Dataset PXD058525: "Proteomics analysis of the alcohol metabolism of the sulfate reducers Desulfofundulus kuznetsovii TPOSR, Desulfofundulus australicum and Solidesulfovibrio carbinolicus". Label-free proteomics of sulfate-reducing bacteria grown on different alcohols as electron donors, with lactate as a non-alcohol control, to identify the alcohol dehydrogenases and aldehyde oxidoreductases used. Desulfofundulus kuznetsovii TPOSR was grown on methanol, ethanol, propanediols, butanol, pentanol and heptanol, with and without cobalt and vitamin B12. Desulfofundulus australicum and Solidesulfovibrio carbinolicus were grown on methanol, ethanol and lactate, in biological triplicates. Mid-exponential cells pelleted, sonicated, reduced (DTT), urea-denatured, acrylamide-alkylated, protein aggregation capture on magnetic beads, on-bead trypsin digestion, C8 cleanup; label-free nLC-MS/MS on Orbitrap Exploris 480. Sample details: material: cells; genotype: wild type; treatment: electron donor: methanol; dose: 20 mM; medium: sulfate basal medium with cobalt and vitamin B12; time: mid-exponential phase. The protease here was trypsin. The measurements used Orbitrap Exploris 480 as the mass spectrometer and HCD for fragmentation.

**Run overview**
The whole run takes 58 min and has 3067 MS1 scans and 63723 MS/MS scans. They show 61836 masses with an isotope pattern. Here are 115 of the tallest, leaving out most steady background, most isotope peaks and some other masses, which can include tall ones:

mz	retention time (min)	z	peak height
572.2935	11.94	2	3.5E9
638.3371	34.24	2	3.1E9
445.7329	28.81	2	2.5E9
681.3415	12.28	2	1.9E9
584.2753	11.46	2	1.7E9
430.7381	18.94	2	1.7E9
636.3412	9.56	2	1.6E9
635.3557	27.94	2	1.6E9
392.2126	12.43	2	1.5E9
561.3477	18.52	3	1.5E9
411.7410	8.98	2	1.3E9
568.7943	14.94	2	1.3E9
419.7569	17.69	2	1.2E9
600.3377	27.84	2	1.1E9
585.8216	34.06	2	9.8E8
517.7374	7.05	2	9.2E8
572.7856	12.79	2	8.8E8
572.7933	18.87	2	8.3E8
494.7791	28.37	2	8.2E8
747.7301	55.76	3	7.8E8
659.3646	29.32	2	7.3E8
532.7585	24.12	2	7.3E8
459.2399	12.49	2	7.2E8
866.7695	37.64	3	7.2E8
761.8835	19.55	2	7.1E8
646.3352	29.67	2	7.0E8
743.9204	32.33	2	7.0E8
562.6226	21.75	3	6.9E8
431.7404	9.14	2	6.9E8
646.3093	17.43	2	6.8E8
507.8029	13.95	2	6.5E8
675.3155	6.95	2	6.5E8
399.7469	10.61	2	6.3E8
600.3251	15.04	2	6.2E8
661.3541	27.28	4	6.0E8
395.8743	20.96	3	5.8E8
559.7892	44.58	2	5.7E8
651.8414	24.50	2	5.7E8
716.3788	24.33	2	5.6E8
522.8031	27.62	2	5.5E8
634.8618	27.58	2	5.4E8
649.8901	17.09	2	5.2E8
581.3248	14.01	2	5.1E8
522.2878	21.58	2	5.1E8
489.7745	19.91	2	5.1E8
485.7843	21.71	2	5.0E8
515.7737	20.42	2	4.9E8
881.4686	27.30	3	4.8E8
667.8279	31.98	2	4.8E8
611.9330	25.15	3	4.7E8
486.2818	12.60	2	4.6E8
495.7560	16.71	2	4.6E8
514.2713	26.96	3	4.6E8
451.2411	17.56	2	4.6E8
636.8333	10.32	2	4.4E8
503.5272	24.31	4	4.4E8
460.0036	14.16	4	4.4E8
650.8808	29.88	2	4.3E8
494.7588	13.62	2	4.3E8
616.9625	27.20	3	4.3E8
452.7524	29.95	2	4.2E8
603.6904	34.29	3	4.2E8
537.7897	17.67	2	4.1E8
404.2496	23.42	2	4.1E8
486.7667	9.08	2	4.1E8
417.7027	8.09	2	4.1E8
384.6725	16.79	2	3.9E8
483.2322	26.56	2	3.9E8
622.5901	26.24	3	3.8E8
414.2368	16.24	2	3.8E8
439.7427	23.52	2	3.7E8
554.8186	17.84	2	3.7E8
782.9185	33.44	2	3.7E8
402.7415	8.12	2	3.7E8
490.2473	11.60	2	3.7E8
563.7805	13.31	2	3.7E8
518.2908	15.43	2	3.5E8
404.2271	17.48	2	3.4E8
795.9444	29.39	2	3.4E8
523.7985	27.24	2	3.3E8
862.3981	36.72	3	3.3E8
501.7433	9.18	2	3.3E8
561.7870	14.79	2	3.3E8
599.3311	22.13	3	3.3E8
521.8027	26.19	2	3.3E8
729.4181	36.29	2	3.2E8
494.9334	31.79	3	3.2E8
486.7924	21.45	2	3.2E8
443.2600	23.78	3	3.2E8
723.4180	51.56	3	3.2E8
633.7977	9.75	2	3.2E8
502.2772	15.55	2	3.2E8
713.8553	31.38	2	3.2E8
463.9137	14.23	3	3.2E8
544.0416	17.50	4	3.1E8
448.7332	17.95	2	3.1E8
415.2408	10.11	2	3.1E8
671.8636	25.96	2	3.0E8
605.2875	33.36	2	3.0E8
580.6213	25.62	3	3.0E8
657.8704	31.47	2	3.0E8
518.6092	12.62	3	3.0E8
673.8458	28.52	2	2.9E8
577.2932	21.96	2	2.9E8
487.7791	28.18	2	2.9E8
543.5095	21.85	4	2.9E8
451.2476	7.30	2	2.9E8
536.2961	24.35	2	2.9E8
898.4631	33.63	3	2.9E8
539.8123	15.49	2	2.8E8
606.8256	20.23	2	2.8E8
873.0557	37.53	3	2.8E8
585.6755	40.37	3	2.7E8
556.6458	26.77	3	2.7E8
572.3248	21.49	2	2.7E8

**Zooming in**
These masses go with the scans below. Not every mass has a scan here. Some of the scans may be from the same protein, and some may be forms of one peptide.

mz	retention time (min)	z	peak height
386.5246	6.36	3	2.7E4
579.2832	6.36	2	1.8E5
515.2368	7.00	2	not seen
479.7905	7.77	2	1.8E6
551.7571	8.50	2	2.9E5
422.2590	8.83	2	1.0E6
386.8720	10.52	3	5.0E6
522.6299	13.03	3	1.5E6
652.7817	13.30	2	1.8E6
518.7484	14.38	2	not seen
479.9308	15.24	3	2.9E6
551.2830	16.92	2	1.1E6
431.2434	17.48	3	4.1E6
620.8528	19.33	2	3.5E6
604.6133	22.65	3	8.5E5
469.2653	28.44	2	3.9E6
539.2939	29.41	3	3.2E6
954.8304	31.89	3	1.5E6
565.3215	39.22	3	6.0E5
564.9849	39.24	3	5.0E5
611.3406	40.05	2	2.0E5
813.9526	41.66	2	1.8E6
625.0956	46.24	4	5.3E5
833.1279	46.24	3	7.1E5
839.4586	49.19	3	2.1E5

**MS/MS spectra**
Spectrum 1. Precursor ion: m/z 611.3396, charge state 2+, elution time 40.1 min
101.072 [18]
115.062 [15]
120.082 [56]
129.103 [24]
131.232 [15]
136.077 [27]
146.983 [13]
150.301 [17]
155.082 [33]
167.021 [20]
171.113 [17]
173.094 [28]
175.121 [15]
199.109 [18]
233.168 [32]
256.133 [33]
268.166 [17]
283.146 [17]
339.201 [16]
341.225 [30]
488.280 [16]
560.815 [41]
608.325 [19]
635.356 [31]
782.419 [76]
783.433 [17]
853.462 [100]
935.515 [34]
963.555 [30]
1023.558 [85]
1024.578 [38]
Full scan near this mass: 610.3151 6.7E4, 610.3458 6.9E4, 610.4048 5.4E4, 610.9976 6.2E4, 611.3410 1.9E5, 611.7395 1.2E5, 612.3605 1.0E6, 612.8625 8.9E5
Matched peaks: 175.121 -> y(1) +R, 488.280 -> y(4) +ALE, 635.356 -> y(5) +F, 782.419 -> y(6) +F, 853.462 -> y(7) +A, 1023.558 -> y(9) +GL, 560.815 -> y(10)++ +P, 199.109 -> b(2) +TP, 256.133 -> b(3) +G, 171.113 -> a(2), 155.082 -> internal PG, 268.166 -> internal PGL, 120.082 -> imm F
Suggested sequence: TPGLAFFALER
Match confidence: 99%
Close rivals: none close

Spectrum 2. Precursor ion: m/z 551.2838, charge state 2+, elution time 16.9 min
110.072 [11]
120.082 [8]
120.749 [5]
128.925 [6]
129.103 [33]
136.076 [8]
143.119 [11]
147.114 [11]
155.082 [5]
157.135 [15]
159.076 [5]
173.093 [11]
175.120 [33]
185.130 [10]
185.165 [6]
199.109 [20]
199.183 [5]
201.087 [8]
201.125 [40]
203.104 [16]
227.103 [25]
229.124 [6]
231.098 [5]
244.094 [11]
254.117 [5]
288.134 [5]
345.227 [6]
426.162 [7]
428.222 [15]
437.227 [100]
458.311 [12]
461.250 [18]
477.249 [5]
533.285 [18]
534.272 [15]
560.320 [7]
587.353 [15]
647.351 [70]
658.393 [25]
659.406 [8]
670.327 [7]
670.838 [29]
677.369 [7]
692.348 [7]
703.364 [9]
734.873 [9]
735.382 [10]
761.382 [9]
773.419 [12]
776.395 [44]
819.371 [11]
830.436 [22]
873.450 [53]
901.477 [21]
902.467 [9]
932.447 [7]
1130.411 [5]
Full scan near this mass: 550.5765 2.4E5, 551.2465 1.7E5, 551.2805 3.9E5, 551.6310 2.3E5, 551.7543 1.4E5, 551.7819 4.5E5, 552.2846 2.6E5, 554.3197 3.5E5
Matched peaks: 175.120 -> y(1) +R, 345.227 -> y(3) +AV, 458.311 -> y(4) +L, 587.353 -> y(5) +E, 658.393 -> y(6) +A, 773.419 -> y(7) +D, 830.436 -> y(8) +G, 901.477 -> y(9) +A, 201.087 -> b(2) +EA, 254.117 -> b(3)-H2O, 426.162 -> b(5)-H2O, 173.093 -> a(2)
Suggested sequence: EAAGDAELAVR
Match confidence: 99%
Close rivals: none close

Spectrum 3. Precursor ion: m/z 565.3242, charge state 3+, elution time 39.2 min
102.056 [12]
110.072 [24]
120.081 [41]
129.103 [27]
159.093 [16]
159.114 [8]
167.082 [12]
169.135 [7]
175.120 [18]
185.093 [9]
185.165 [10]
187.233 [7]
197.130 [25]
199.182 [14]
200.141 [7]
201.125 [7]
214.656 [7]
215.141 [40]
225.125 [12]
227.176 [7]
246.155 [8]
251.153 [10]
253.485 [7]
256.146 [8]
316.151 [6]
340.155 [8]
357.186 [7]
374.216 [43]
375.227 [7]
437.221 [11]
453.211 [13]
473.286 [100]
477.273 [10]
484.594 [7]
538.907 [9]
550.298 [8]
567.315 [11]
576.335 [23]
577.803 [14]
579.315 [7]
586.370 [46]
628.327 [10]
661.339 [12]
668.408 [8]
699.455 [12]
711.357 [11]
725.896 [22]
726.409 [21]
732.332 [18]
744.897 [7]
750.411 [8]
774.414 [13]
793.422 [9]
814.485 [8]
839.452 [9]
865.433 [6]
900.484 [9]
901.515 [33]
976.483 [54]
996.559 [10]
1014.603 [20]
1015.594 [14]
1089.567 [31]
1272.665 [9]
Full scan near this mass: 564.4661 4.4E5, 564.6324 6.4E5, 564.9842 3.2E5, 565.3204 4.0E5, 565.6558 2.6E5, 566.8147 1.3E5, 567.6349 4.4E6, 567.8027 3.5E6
Matched peaks: 175.120 -> y(1) +R, 246.155 -> y(2) +A, 374.216 -> y(3) +Q, 473.286 -> y(4) +V, 586.370 -> y(5) +L, 699.455 -> y(6) +L, 814.485 -> y(7) +D, 901.515 -> y(8) +S, 1014.603 -> y(9) +L, 576.335 -> y(10)++ +H, 357.186 -> y(3)-NH3, 225.125 -> b(2)-H2O, 340.155 -> b(3)-H2O, 661.339 -> b(6)-H2O, 774.414 -> b(7)-H2O, 976.483 -> b(9)-H2O, 1089.567 -> b(10)-H2O, 102.056 -> a(1), 215.141 -> a(2), 199.182 -> internal LL-CO, 201.125 -> internal LS, 227.176 -> internal LL, 251.153 -> internal IH, 316.151 -> internal LSD, 453.211 -> internal HLSD, 110.072 -> imm H
Suggested sequence: ELDAIHLSDLLVQAR selected as M+1
Match confidence: 90%
Close rivals: none close

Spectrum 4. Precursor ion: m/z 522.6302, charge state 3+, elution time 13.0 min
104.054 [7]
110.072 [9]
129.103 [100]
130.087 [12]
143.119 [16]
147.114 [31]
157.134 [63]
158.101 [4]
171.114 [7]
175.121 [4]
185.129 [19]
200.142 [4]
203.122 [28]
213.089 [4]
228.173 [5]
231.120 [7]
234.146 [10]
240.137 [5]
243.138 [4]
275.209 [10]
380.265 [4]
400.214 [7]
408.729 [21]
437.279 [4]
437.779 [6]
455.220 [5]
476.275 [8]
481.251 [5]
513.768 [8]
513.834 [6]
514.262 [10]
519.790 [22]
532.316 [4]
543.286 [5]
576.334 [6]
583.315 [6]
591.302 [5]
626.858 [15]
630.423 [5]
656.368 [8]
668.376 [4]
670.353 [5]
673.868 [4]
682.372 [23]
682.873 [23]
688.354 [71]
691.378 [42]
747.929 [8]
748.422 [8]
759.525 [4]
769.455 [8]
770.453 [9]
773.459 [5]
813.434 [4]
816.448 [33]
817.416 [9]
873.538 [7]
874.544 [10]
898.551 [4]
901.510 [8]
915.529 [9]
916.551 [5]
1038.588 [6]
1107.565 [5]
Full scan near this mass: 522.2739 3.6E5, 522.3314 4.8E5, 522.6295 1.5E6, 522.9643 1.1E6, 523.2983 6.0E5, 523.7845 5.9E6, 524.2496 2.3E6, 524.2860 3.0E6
Matched peaks: 147.114 -> y(1) +K, 275.209 -> y(2) +K, 532.316 -> y(4) +QE, 773.459 -> y(6) +QI, 901.510 -> y(7) +Q, 1038.588 -> y(8) +H, 519.790 -> y(8)++, 576.334 -> y(9)++ +I, 626.858 -> y(10)++ +T, 691.378 -> y(11)++ +E, 747.929 -> y(12)++ +L, 185.129 -> b(2) +AL, 129.103 -> y(1)-H2O, 130.087 -> y(1)-NH3, 682.372 -> y(11)-H2O++, 682.873 -> y(11)-NH3++, 157.134 -> a(2), 110.072 -> imm H
Suggested sequence: ALETIHQQIQEKK
Match confidence: 99%
Close rivals: none close

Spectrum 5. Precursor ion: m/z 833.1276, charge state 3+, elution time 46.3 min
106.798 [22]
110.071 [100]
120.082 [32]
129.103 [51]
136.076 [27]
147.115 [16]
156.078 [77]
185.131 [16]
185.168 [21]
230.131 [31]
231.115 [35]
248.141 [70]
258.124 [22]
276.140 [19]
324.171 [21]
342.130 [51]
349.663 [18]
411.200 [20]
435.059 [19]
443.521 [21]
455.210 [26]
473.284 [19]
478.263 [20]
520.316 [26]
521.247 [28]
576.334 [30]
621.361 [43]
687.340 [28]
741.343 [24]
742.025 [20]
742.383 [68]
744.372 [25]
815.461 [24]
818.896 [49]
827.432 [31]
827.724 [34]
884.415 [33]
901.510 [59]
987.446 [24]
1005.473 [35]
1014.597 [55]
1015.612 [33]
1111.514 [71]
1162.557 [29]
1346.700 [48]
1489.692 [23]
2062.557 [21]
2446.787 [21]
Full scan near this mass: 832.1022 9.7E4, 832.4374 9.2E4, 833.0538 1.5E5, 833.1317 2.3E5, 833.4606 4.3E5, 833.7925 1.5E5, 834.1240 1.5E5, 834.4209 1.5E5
Matched peaks: 473.284 -> y(4), 901.510 -> y(8), 1014.597 -> y(9) +L, 576.334 -> y(10)++ +H, 1346.700 -> b(12), 742.383 -> b(13)++ +H, 110.071 -> imm H, 120.082 -> imm F
Suggested sequence: ATESIFRELDAIHLSDLLVQAR
Match confidence: 60%
Close rivals: anything else (40%)

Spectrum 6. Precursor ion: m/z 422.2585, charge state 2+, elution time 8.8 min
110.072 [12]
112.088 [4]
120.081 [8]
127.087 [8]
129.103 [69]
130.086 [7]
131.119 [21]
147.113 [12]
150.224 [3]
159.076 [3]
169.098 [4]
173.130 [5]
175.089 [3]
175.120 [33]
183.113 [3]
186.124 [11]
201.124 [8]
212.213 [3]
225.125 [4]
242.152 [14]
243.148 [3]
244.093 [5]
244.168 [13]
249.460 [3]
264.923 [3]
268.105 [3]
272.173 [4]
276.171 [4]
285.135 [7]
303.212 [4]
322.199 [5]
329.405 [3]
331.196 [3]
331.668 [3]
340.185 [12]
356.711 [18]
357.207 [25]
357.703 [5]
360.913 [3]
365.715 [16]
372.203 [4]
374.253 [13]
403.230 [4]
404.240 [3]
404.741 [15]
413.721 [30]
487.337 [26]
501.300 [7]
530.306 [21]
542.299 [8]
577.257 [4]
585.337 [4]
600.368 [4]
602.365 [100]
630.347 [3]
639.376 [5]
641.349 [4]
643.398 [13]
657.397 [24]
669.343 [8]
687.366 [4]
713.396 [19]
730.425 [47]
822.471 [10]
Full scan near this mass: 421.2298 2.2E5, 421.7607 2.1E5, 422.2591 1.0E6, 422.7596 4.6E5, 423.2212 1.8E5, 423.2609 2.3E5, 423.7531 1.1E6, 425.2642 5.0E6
Matched peaks: 175.120 -> y(1) +R, 303.212 -> y(2) +K, 374.253 -> y(3) +A, 487.337 -> y(4) +I, 244.168 -> y(4)++, 602.365 -> y(5) +D, 730.425 -> y(6) +Q, 365.715 -> y(6)++, 242.152 -> b(2) +IQ, 585.337 -> y(5)-NH3, 713.396 -> y(6)-NH3, 356.711 -> y(6)-H2O++, 357.207 -> y(6)-NH3++, 225.125 -> b(2)-NH3, 244.093 -> internal QD, 112.088 -> imm R-NH3
Suggested sequence: IQDIAKR
Match confidence: 95%
Close rivals: none close

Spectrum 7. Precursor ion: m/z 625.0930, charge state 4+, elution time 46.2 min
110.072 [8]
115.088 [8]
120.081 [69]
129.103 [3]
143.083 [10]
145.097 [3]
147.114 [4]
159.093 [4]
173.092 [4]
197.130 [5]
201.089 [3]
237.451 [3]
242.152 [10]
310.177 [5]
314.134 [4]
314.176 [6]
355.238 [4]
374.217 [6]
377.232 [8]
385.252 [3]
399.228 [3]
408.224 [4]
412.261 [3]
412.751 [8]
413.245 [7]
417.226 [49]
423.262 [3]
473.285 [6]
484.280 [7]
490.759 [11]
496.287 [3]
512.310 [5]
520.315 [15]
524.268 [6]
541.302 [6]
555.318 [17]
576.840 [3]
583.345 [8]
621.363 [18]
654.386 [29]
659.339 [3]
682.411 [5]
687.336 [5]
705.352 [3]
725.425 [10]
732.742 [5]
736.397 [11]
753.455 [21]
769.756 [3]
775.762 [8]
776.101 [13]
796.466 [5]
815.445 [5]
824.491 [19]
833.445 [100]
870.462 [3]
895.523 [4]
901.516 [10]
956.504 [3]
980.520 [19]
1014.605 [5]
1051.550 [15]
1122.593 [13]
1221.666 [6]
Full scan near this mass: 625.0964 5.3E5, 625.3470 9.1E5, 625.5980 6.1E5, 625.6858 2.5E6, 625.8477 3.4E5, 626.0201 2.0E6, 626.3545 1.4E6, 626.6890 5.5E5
Matched peaks: 374.217 -> y(3) +QAR, 473.285 -> y(4) +V, 901.516 -> y(8), 1014.605 -> y(9) +L, 484.280 -> y(13)+++, 732.742 -> y(19)+++, 775.762 -> y(20)+++ +E, 173.092 -> b(2) +AT, 524.268 -> b(9)++, 956.504 -> b(17)++, 682.411 -> y(6)-NH3, 796.466 -> y(7)-H2O, 399.228 -> y(7)-NH3++, 833.445 -> b(15)-H2O++, 145.097 -> a(2), 412.261 -> internal LVQA, 110.072 -> imm H, 120.081 -> imm F, 776.101 -> y(20)+++ isotope
Suggested sequence: ATESIFRELDAIHLSDLLVQAR
Match confidence: 90%
Close rivals: none close
Another precursor seems to contribute: AAVLEAVVAAFPDTPIYK (3+), giving 143.083 -> b(2), 147.114 -> y(1), 242.152 -> b(3), 310.177 -> y(2), 355.238 -> b(4), 423.262 -> y(3), 520.315 -> y(4), 555.318 -> b(6), 621.363 -> y(5), 654.386 -> b(7), 736.397 -> y(6), 753.455 -> b(8), 824.491 -> b(9), 980.520 -> y(8), 1051.550 -> y(9), 1122.593 -> y(10), 1221.666 -> y(11)

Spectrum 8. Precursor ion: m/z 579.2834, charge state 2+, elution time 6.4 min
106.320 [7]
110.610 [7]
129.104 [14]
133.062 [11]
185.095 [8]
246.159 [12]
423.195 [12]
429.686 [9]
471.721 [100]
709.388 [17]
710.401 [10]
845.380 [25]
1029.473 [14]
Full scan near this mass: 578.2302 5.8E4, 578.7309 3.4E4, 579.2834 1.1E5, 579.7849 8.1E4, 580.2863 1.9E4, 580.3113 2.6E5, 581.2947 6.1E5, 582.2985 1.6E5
Matched peaks: 246.159 -> y(2) +AR, 845.380 -> y(9), 423.195 -> y(9)++, 471.721 -> y(10)++ +P, 1029.473 -> y(11) +S, 185.095 -> internal SP
Suggested sequence: KSPPGGSGEDAR
Match confidence: 90%
Close rivals: none close

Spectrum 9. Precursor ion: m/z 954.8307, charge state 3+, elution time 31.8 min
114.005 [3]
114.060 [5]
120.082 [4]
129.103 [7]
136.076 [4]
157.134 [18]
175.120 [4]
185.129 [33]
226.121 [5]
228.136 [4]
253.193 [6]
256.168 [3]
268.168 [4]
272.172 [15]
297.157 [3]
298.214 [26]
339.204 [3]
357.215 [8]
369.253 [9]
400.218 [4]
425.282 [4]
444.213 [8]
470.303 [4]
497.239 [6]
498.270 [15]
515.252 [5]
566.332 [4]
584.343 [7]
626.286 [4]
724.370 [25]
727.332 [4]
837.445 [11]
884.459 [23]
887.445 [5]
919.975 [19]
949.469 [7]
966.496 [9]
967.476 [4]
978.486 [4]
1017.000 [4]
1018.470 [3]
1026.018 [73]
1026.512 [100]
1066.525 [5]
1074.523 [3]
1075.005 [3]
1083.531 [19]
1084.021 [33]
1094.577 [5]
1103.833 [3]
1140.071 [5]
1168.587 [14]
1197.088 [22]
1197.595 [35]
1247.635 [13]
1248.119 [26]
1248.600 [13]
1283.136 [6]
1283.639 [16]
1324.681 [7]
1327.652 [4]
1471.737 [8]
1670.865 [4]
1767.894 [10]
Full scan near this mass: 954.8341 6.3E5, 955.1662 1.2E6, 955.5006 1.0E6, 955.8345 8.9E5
Matched peaks: 175.120 -> y(1) +R, 272.172 -> y(2) +P, 498.270 -> y(4) +PE, 724.370 -> y(6) +PE, 837.445 -> y(7) +L, 966.496 -> y(8) +E, 1094.577 -> y(9) +K, 1324.681 -> y(11) +TE, 1471.737 -> y(12) +F, 1670.865 -> y(14) +QA, 1767.894 -> y(15) +P, 884.459 -> y(15)++, 919.975 -> y(16)++ +A, 1026.018 -> y(18)++ +PD, 1083.531 -> y(19)++ +D, 1140.071 -> y(20)++ +L, 1168.587 -> y(21)++ +G, 1197.088 -> y(22)++ +G, 1247.635 -> y(23)++ +T, 1283.136 -> y(24)++ +A, 185.129 -> b(2) +AI, 298.214 -> b(3) +I, 369.253 -> b(4) +A, 470.303 -> b(5) +T, 584.343 -> b(7) +GG, 949.469 -> y(8)-NH3, 1017.000 -> y(18)-H2O++, 1074.523 -> y(19)-H2O++, 1075.005 -> y(19)-NH3++, 566.332 -> b(7)-H2O, 157.134 -> a(2), 226.121 -> internal PQ, 228.136 -> internal GGL, 297.157 -> internal APQ, 120.082 -> imm F, 1026.512 -> y(18)++ isotope, 1197.595 -> y(22)++ isotope, 1283.639 -> y(24)++ isotope
Suggested sequence: AIIATGGLDPDAPQAFTEKELPEPEPR
Match confidence: 99%
Close rivals: none close

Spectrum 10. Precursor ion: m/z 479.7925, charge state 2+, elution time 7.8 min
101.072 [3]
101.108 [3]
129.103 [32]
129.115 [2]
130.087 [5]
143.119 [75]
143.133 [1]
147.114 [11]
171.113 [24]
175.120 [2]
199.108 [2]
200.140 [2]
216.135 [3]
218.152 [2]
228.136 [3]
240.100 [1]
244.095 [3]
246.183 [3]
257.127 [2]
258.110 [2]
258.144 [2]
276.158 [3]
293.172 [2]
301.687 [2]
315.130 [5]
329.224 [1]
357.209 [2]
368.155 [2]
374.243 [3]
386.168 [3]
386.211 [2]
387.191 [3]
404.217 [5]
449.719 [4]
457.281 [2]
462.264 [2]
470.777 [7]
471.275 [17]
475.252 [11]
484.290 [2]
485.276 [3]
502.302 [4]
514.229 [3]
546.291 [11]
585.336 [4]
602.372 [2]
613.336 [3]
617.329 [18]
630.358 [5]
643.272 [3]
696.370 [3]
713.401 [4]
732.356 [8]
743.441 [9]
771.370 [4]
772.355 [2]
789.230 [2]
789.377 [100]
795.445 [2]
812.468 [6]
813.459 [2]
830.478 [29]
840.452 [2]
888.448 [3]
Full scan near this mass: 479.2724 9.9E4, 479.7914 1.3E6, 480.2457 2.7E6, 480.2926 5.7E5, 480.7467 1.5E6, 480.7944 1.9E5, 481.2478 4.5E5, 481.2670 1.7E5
Matched peaks: 147.114 -> y(1) +K, 246.183 -> y(2) +V, 374.243 -> y(3) +Q, 502.302 -> y(4) +Q, 630.358 -> y(5) +Q, 743.441 -> y(6) +L, 830.478 -> y(7) +S, 216.135 -> b(2) +KS, 329.224 -> b(3) +L, 457.281 -> b(4) +Q, 585.336 -> b(5) +Q, 293.172 -> b(5)++, 713.401 -> b(6) +Q, 812.468 -> b(7) +V, 129.103 -> y(1)-H2O, 130.087 -> y(1)-NH3, 357.209 -> y(3)-NH3, 484.290 -> y(4)-H2O, 485.276 -> y(4)-NH3, 613.336 -> y(5)-NH3, 813.459 -> y(7)-NH3, 199.108 -> b(2)-NH3, 696.370 -> b(6)-NH3, 795.445 -> b(7)-NH3, 101.108 -> a(1), 470.777 -> p-H2O++, 471.275 -> p-NH3++, 101.072 -> imm Q
Suggested sequence: KSLQQQVK
Match confidence: 99%
Close rivals: none close

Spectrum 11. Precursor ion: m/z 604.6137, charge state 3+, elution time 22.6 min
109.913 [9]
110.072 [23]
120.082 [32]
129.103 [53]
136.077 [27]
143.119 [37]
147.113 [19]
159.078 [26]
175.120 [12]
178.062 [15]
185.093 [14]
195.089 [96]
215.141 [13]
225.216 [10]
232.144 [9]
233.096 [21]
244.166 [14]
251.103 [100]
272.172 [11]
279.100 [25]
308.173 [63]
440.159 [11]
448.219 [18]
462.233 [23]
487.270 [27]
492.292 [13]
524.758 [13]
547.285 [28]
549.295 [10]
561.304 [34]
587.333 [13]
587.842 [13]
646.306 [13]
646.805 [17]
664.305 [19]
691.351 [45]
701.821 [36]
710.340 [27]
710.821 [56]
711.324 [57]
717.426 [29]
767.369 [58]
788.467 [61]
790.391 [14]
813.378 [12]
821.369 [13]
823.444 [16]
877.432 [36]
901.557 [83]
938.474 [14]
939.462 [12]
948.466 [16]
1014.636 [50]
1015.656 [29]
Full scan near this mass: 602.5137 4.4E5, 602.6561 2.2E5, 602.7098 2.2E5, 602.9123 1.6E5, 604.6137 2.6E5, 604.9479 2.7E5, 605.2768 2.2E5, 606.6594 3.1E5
Matched peaks: 147.113 -> y(1) +K, 547.285 -> y(4) +ERD, 710.340 -> y(5) +Y, 823.444 -> y(6) +I, 938.474 -> y(7) +D, 646.306 -> y(10)++ +ESH, 710.821 -> y(11)++ +E, 767.369 -> y(12)++ +I, 279.100 -> b(2) +DY, 129.103 -> y(1)-H2O, 701.821 -> y(11)-H2O++, 251.103 -> a(2), 110.072 -> imm H, 136.077 -> imm Y, 646.805 -> y(10)++ isotope, 711.324 -> y(11)++ isotope
Suggested sequence: DYIEESHDIYERDK
Match confidence: 98%
Close rivals: none close
Another precursor seems to contribute: GHILASATLIGR (2+), giving 175.120 -> y(1), 195.089 -> b(2), 232.144 -> y(2), 308.173 -> b(3), 788.467 -> y(8), 901.557 -> y(9), 1014.636 -> y(10)

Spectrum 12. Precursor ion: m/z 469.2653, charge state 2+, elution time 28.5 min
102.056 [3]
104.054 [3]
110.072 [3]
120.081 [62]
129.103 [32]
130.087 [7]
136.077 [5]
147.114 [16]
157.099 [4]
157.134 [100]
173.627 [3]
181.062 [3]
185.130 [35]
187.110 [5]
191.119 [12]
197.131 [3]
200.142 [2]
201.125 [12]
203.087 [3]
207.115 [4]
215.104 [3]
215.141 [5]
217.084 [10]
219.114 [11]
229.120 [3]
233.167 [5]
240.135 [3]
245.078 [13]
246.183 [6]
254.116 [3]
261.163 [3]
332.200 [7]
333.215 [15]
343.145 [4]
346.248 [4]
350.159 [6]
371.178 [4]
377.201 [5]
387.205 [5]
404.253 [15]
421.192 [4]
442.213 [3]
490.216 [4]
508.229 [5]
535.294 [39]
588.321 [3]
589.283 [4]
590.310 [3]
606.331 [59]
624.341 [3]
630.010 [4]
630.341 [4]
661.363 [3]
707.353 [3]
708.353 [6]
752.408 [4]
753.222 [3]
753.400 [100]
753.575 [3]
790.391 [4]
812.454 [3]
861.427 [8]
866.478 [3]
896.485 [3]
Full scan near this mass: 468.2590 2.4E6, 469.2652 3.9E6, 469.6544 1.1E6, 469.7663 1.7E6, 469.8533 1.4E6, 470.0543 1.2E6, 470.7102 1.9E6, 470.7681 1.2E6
Matched peaks: 147.114 -> y(1) +K, 246.183 -> y(2) +V, 333.215 -> y(3) +S, 404.253 -> y(4) +A, 535.294 -> y(5) +M, 606.331 -> y(6) +A, 753.400 -> y(7) +F, 377.201 -> y(7)++, 866.478 -> y(8) +L, 185.130 -> b(2) +AL, 332.200 -> b(3) +F, 129.103 -> y(1)-H2O, 130.087 -> y(1)-NH3, 588.321 -> y(6)-H2O, 157.134 -> a(2), 187.110 -> internal SV, 191.119 -> internal FA-CO, 203.087 -> internal AM, 219.114 -> internal FA, 233.167 -> internal LF-CO, 261.163 -> internal LF, 421.192 -> internal FAMA, 104.054 -> imm M, 120.081 -> imm F
Suggested sequence: ALFAMASVK
Match confidence: 99%
Close rivals: none close

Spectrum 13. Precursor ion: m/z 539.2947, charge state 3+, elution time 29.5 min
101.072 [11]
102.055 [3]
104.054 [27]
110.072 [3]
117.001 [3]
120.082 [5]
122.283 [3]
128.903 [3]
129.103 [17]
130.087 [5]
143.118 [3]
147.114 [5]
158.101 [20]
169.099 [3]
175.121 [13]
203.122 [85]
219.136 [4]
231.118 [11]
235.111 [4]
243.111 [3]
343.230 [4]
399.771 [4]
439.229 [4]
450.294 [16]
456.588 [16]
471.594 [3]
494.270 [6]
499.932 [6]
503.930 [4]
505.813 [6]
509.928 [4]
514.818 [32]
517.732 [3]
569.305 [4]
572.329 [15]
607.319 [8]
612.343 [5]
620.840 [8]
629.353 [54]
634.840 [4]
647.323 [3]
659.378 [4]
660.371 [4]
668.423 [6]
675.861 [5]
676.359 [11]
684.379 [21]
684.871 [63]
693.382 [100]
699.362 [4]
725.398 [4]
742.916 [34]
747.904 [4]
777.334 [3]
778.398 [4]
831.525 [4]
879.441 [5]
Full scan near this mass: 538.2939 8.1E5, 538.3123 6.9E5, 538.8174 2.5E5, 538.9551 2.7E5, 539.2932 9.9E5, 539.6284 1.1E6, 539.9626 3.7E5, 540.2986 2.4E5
Matched peaks: 175.121 -> y(1) +R, 343.230 -> y(6)++, 399.771 -> y(7)++ +L, 450.294 -> y(8)++ +T, 514.818 -> y(9)++ +E, 572.329 -> y(10)++ +D, 629.353 -> y(11)++ +N, 693.382 -> y(12)++ +Q, 742.916 -> y(13)++ +V, 231.118 -> b(2) +MV, 668.423 -> y(6)-NH3, 505.813 -> y(9)-H2O++, 620.840 -> y(11)-NH3++, 684.379 -> y(12)-H2O++, 684.871 -> y(12)-NH3++, 203.122 -> a(2), 243.111 -> internal QN, 101.072 -> imm Q, 102.055 -> imm E, 104.054 -> imm M
Suggested sequence: MVQNDETLAGLLRR
Match confidence: 99%
Close rivals: none close

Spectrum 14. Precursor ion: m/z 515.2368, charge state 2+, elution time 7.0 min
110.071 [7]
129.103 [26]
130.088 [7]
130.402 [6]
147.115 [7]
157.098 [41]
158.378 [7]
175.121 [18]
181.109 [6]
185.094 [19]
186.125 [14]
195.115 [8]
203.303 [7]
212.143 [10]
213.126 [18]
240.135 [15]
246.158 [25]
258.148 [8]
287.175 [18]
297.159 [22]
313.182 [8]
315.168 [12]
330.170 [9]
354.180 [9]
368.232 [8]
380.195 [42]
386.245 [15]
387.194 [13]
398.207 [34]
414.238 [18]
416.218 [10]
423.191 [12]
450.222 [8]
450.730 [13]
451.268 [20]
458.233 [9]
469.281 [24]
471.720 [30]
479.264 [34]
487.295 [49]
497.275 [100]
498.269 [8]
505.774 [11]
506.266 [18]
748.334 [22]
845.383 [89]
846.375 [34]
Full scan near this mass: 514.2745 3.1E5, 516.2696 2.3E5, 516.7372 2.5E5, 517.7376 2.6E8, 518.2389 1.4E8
Compared with scan 8, this peptide measures about 128.09 Da lighter. Shared peaks include that scan's y(2), y(9), y(9)++ and y(10)++.
Matched peaks: 175.121 -> y(1) +R, 246.158 -> y(2) +A, 748.334 -> y(8), 845.383 -> y(9) +P, 423.191 -> y(9)++, 471.720 -> y(10)++ +P, 185.094 -> b(2) +SP, 157.098 -> a(2)
Suggested sequence: SPPGGSGEDAR
Match confidence: 85%
Close rivals: anything else (15%)

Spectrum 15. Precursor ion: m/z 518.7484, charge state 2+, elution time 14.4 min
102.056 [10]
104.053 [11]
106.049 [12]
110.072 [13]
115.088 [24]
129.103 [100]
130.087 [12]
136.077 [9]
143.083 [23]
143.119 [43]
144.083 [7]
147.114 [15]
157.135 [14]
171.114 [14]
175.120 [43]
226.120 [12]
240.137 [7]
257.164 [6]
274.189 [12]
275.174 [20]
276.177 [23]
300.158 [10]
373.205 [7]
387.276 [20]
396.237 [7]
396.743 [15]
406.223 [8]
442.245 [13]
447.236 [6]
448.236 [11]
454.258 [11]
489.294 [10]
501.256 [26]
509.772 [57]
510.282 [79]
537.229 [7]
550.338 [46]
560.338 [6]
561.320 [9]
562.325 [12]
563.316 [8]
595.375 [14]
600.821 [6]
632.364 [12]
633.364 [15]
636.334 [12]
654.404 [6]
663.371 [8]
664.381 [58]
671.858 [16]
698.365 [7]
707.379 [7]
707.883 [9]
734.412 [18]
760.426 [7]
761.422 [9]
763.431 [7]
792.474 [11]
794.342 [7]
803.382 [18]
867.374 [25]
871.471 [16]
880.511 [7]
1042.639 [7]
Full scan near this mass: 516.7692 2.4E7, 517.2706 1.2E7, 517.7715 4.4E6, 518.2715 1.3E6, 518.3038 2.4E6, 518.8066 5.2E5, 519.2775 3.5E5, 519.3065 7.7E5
Matched peaks: no ion series assigned
Suggested sequence: no confident match

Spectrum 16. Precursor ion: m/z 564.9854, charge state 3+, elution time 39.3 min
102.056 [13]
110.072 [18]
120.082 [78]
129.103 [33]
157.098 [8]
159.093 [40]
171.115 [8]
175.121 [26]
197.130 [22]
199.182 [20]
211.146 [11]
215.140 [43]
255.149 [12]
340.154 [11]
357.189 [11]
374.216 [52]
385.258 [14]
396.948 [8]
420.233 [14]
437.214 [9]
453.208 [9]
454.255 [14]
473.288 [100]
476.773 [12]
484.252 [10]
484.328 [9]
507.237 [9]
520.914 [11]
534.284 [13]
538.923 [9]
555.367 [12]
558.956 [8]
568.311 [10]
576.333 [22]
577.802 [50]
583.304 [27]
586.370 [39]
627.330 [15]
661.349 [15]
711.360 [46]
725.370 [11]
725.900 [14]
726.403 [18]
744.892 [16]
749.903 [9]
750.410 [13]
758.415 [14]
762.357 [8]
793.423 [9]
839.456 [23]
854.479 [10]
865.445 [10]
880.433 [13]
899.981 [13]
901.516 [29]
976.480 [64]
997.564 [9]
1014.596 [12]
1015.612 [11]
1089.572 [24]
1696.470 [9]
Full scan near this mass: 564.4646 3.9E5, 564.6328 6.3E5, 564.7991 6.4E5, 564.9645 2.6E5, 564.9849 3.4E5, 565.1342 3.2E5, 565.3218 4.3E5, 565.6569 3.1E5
Against scan 7, this peptide measures about 804.41 Da lighter. The peaks in common include that scan's y(3), y(4), y(8) and y(9).
Matched peaks: 175.121 -> y(1) +R, 374.216 -> y(3) +QA, 473.288 -> y(4) +V, 586.370 -> y(5) +L, 901.516 -> y(8) +SDL, 1014.596 -> y(9) +L, 576.333 -> y(10)++ +H, 725.900 -> y(13)++ +DAI, 357.189 -> y(3)-NH3, 997.564 -> y(9)-NH3, 340.154 -> b(3)-H2O, 976.480 -> b(9)-H2O, 1089.572 -> b(10)-H2O, 102.056 -> a(1), 215.140 -> a(2), 437.214 -> internal DAIH, 453.208 -> internal HLSD, 110.072 -> imm H, 726.403 -> y(13)++ isotope
Suggested sequence: ELDAIHLSDLLVQAR
Match confidence: 99%
Close rivals: none close

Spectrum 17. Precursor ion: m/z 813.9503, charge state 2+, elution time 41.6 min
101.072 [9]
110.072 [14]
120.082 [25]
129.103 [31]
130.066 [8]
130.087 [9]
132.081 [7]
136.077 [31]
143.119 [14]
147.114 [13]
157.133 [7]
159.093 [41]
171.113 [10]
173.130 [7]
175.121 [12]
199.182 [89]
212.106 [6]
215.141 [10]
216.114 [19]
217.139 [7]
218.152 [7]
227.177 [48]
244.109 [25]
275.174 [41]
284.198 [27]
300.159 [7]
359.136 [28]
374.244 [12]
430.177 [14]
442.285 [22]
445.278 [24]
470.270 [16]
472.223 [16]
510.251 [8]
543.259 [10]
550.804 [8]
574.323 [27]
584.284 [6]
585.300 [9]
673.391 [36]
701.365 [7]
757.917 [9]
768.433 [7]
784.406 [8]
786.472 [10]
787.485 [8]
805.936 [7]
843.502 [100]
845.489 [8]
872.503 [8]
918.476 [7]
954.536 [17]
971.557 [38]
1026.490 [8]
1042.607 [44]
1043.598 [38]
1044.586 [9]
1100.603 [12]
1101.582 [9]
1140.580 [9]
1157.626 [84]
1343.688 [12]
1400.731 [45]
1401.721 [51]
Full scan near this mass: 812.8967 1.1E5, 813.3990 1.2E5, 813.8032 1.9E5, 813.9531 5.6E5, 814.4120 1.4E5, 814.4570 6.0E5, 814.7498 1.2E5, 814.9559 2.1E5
Matched peaks: 147.114 -> y(1) +K, 218.152 -> y(2) +A, 275.174 -> y(3) +G, 374.244 -> y(4) +V, 445.278 -> y(5) +A, 574.323 -> y(6) +E, 673.391 -> y(7) +V, 786.472 -> y(8) +L, 843.502 -> y(9) +G, 971.557 -> y(10) +Q, 1042.607 -> y(11) +A, 1157.626 -> y(12) +D, 1343.688 -> y(13) +W, 1400.731 -> y(14) +G, 227.177 -> b(2) +IL, 284.198 -> b(3) +G, 470.270 -> b(4) +W, 585.300 -> b(5) +D, 784.406 -> b(7) +AQ, 129.103 -> y(1)-H2O, 130.087 -> y(1)-NH3, 954.536 -> y(10)-NH3, 1140.580 -> y(12)-NH3, 199.182 -> a(2), 442.285 -> a(4), 143.119 -> internal LG-CO, 171.113 -> internal LG, 216.114 -> internal GW-CO, 244.109 -> internal GW, 300.159 -> internal VEA, 359.136 -> internal GWD, 430.177 -> internal GWDA, 472.223 -> internal LGWD, 101.072 -> imm Q, 159.093 -> imm W
Suggested sequence: ILGWDAQGLVEAVGAK
Match confidence: 99%
Close rivals: none close

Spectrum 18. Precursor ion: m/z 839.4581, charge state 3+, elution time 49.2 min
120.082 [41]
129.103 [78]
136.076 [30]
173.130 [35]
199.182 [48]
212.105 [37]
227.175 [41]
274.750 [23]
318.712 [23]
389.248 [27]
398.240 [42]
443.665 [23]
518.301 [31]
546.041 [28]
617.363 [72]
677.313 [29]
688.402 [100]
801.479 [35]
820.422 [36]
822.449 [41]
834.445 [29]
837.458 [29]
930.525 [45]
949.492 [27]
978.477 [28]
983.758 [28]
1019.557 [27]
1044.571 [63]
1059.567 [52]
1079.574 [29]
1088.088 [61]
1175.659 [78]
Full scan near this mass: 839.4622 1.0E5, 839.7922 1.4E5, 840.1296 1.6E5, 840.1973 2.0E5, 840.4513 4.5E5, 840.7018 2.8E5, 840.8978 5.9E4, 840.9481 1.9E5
Matched peaks: 389.248 -> y(3) +ITR, 518.301 -> y(4) +E, 617.363 -> y(5) +V, 688.402 -> y(6) +A, 801.479 -> y(7) +L, 930.525 -> y(8) +E, 1059.567 -> y(9) +E, 1088.088 -> y(19)++, 227.175 -> b(2) +LL, 1175.659 -> b(10), 1079.574 -> y(19)-NH3++, 1044.571 -> b(9)-H2O, 199.182 -> a(2), 212.105 -> internal PN, 120.082 -> imm F
Suggested sequence: LLDPPLHEFLPNAEELAVEITR
Match confidence: 90%
Close rivals: none close

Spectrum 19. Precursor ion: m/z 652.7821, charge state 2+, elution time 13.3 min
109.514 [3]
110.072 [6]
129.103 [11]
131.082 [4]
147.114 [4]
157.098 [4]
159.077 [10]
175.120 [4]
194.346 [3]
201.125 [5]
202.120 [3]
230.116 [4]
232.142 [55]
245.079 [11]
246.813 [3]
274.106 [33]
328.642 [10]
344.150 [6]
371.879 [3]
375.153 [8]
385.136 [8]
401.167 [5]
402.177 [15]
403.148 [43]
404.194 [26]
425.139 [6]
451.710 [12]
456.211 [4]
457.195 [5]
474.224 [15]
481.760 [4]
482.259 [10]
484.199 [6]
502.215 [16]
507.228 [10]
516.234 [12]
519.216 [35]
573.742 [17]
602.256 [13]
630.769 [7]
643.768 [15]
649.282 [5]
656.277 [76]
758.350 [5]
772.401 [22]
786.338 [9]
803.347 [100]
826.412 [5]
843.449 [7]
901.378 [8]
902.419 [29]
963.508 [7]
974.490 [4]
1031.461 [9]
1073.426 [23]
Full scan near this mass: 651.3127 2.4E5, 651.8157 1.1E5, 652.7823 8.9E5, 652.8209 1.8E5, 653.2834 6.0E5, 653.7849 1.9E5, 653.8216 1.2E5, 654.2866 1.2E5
Matched peaks: 175.120 -> y(1) +R, 232.142 -> y(2) +G, 404.194 -> y(4) +GD, 519.216 -> y(5) +D, 656.277 -> y(6) +H, 328.642 -> y(6)++, 803.347 -> y(7) +F, 402.177 -> y(7)++, 902.419 -> y(8) +V, 451.710 -> y(8)++, 1031.461 -> y(9) +E, 516.234 -> y(9)++, 573.742 -> y(10)++ +D, 602.256 -> y(11)++ +G, 159.077 -> b(2) +TG, 274.106 -> b(3) +D, 403.148 -> b(4) +E, 502.215 -> b(5) +V, 649.282 -> b(6) +F, 786.338 -> b(7) +H, 901.378 -> b(8) +D, 1073.426 -> b(10) +GD, 507.228 -> y(9)-H2O++, 385.136 -> b(4)-H2O, 484.199 -> b(5)-H2O, 131.082 -> a(2), 375.153 -> a(4), 474.224 -> a(5), 758.350 -> a(7), 643.768 -> p-H2O++, 245.079 -> internal DE, 344.150 -> internal DEV, 401.167 -> internal GDEV, 110.072 -> imm H
Suggested sequence: TGDEVFHDGDGR
Match confidence: 99%
Close rivals: none close

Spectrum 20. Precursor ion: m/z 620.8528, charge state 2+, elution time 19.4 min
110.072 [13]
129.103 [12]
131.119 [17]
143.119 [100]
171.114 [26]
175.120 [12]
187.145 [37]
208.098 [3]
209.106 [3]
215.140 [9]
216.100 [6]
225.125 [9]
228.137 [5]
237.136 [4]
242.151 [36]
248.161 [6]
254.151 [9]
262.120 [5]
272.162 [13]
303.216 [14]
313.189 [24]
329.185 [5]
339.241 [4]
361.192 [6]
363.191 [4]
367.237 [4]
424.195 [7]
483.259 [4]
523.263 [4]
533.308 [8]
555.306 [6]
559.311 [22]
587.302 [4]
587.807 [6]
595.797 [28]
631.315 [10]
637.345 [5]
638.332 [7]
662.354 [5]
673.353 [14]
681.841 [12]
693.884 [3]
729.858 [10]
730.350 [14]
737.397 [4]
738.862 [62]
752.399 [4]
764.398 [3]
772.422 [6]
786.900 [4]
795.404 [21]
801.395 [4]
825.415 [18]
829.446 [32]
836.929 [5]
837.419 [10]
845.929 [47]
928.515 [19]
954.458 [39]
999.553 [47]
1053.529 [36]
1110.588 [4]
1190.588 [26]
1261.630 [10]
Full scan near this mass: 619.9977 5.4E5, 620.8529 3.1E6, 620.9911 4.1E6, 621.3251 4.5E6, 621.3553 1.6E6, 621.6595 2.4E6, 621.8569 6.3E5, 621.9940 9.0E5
Matched peaks: 248.161 -> y(2) +TK, 363.191 -> y(3) +D, 559.311 -> y(5) +PV, 673.353 -> y(6) +N, 772.422 -> y(7) +V, 829.446 -> y(8) +G, 928.515 -> y(9) +V, 999.553 -> y(10) +A, 242.151 -> b(2) +LQ, 313.189 -> b(3) +A, 129.103 -> y(1)-H2O, 1110.588 -> y(11)-NH3, 555.306 -> y(11)-H2O++, 225.125 -> b(2)-NH3, 228.137 -> internal AVG
Suggested sequence: LQAVGVNPVDTK
Match confidence: 99%
Close rivals: none close
Another precursor seems to contribute: GITINTAHVEYETEKR (3+), giving 171.114 -> b(2), 175.120 -> y(1), 272.162 -> b(3), 303.216 -> y(2), 533.308 -> y(4), 662.354 -> y(5), 825.415 -> y(6), 954.458 -> y(7), 1053.529 -> y(8), 1190.588 -> y(9), 1261.630 -> y(10)

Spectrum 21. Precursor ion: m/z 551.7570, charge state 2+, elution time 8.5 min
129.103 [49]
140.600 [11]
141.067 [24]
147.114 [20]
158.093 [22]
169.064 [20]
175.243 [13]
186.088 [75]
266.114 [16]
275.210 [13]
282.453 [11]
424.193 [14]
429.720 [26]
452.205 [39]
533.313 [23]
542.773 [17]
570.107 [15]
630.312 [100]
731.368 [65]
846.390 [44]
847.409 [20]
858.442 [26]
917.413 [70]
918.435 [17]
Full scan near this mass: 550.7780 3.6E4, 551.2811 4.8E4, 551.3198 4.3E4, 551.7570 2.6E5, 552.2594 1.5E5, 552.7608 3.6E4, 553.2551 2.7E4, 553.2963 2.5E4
Matched peaks: 147.114 -> y(1) +K, 630.312 -> y(6), 731.368 -> y(7) +T, 846.390 -> y(8) +D, 186.088 -> b(2) +AN, 129.103 -> y(1)-H2O, 169.064 -> b(2)-NH3, 158.093 -> a(2)
Suggested sequence: ANADTPEDAAK
Match confidence: 99%
Close rivals: none close

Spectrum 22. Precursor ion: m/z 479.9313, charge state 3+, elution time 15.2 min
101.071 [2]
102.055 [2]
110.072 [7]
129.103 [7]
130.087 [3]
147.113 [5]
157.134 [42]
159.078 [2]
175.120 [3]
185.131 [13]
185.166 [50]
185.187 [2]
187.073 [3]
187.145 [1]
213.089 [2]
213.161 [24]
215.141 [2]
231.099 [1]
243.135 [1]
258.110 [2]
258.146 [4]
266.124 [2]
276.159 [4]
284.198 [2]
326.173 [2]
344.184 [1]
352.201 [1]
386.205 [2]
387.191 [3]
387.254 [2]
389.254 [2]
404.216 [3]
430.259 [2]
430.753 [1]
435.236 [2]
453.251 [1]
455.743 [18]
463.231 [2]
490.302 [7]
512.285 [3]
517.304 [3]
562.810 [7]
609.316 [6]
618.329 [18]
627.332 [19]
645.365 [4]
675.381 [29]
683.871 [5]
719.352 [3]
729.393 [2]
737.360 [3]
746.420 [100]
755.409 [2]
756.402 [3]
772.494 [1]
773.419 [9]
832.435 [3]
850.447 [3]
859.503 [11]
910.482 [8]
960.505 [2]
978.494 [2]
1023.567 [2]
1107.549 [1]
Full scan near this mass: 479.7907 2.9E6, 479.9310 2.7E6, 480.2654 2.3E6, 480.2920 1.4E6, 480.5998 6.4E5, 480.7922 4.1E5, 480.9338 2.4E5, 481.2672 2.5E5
Compared with scan 4, this peptide measures about 128.10 Da lighter. The peaks in common include scan 4's b(2) and y(1). Shifted by that mass, divided by the ion's charge: scan 4's y(4) to 404.216 (y(3) here), y(6) to 645.365 (y(5) here), y(7) to 773.419 (y(6) here), y(8) to 910.482 (y(7) here), y(8)++ to 455.743 (y(7)++ here).
Matched peaks: 147.113 -> y(1) +K, 276.159 -> y(2) +E, 404.216 -> y(3) +Q, 517.304 -> y(4) +I, 645.365 -> y(5) +Q, 773.419 -> y(6) +Q, 910.482 -> y(7) +H, 455.743 -> y(7)++, 1023.567 -> y(8) +I, 512.285 -> y(8)++, 562.810 -> y(9)++ +T, 627.332 -> y(10)++ +E, 683.871 -> y(11)++ +L, 185.131 -> b(2) +AL, 129.103 -> y(1)-H2O, 130.087 -> y(1)-NH3, 258.146 -> y(2)-H2O, 386.205 -> y(3)-H2O, 387.191 -> y(3)-NH3, 755.409 -> y(6)-H2O, 756.402 -> y(6)-NH3, 618.329 -> y(10)-H2O++, 157.134 -> a(2), 326.173 -> internal LET-H2O, 344.184 -> internal LET, 352.201 -> internal TIH, 101.071 -> imm Q, 102.055 -> imm E, 110.072 -> imm H
Suggested sequence: ALETIHQQIQEK
Match confidence: 99%
Close rivals: none close

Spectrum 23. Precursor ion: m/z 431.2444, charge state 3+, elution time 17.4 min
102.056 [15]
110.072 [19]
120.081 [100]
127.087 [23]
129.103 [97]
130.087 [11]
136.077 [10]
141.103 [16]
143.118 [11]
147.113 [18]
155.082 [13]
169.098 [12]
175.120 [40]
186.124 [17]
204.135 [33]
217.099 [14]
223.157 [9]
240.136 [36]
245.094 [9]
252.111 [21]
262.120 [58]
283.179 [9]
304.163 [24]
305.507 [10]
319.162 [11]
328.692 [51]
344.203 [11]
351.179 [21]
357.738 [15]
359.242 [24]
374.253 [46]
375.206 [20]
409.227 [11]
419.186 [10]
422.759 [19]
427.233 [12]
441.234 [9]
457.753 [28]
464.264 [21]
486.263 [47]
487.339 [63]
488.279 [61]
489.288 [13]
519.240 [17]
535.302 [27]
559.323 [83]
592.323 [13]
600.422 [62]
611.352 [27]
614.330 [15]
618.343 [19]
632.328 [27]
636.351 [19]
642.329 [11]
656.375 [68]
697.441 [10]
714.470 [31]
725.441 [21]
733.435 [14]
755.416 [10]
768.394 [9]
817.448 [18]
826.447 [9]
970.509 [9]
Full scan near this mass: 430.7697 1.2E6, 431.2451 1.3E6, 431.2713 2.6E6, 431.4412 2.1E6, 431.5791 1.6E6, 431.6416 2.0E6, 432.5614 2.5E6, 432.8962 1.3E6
Matched peaks: 175.120 -> y(1) +R, 359.242 -> y(3) +AI, 559.323 -> y(5) +AE, 656.375 -> y(6) +P, 328.692 -> y(6)++, 252.111 -> b(3) +GGH, 351.179 -> b(4) +V, 464.264 -> b(5) +L, 535.302 -> b(6) +A, 636.351 -> b(7) +T, 618.343 -> b(7)-H2O, 102.056 -> imm E, 110.072 -> imm H
Suggested sequence: GGHVLATPAEAIR
Match confidence: 99%
Close rivals: none close

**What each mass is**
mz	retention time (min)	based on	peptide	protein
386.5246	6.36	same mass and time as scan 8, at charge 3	KSPPGGSGEDAR	Uncharacterized protein (A0A4P6HN40)
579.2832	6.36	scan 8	KSPPGGSGEDAR	Uncharacterized protein (A0A4P6HN40)
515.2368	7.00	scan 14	SPPGGSGEDAR	Uncharacterized protein (A0A4P6HN40)
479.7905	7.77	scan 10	KSLQQQVK	Uncharacterized protein (A0A4P6HN40)
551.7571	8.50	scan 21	ANADTPEDAAK	Pyruvate, phosphate dikinase (A0A1M6A5N3)
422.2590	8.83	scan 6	IQDIAKR	Rrf2 family transcriptional regulator (A0A4P6HLX2)
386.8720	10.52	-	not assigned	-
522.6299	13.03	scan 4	ALETIHQQIQEKK	Uncharacterized protein (A0A4P6HN40)
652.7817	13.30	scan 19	TGDEVFHDGDGR	Acid--CoA ligase (A0A4P6HQV2)
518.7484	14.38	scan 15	not assigned	-
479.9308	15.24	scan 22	ALETIHQQIQEK	Uncharacterized protein (A0A4P6HN40)
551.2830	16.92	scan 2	EAAGDAELAVR	Uncharacterized protein (A0A4P6HN40)
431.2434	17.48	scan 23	GGHVLATPAEAIR	Rrf2 family transcriptional regulator (A0A4P6HLX2)
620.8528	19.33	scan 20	LQAVGVNPVDTK	Zinc-type alcohol dehydrogenase-like protein (A0A4P6HJS0)
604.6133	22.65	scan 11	DYIEESHDIYERDK	tmk
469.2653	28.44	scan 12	ALFAMASVK	Uncharacterized protein (A0A4P6HN40)
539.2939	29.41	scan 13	MVQNDETLAGLLRR	Acid--CoA ligase (A0A4P6HQV2)
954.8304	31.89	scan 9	AIIATGGLDPDAPQAFTEKELPEPEPR	Zinc-type alcohol dehydrogenase-like protein (A0A4P6HJS0)
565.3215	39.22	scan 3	ELDAIHLSDLLVQAR selected as M+1	Rrf2 family transcriptional regulator (A0A4P6HLX2)
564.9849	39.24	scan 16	ELDAIHLSDLLVQAR	Rrf2 family transcriptional regulator (A0A4P6HLX2)
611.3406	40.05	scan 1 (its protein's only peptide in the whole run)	TPGLAFFALER	Nucleotidyltransferase (A0A4P6HQ62) (rests on one peptide)
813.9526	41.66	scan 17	ILGWDAQGLVEAVGAK	Zinc-type alcohol dehydrogenase-like protein (A0A4P6HJS0)
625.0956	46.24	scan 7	ATESIFRELDAIHLSDLLVQAR	Rrf2 family transcriptional regulator (A0A4P6HLX2)
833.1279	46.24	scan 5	ATESIFRELDAIHLSDLLVQAR (uncertain)	Rrf2 family transcriptional regulator (A0A4P6HLX2), if the peptide is right
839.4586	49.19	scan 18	LLDPPLHEFLPNAEELAVEITR	Pyruvate, phosphate dikinase (A0A1M6A5N3)

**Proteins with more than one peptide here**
- Scans 2, 4, 8, 10, 12, 14 and 22: 7 peptides of Uncharacterized protein (C3Y92_09425, A0A4P6HN40, Solidesulfovibrio carbinolicus). These scans cover residues 85-95, 98-106, 129-140 and 179-199 of its 205 residues.
- Scans 3, 6, 7, 16 and 23: 4 peptides of Rrf2 family transcriptional regulator (C3Y92_13390, A0A4P6HLX2, Solidesulfovibrio carbinolicus). These scans cover residues 28-34, 63-75 and 114-135 of its 145 residues. Scan 5 may belong here too.
- Scans 9, 17 and 20: 3 peptides of Zinc-type alcohol dehydrogenase-like protein (C3Y92_06170, A0A4P6HJS0, Solidesulfovibrio carbinolicus). These scans cover residues 3-29, 37-48 and 60-75 of its 334 residues.
- Scans 13 and 19: 2 peptides of Acid--CoA ligase (C3Y92_18860, A0A4P6HQV2, Solidesulfovibrio carbinolicus). These scans cover residues 1-14 and 385-396 of its 506 residues.
- Scans 18 and 21: 2 peptides of Pyruvate, phosphate dikinase (SAMN02745219_00017, A0A1M6A5N3, Desulfofundulus thermosubterraneus). These scans cover residues 536-546 and 616-637 of its 880 residues.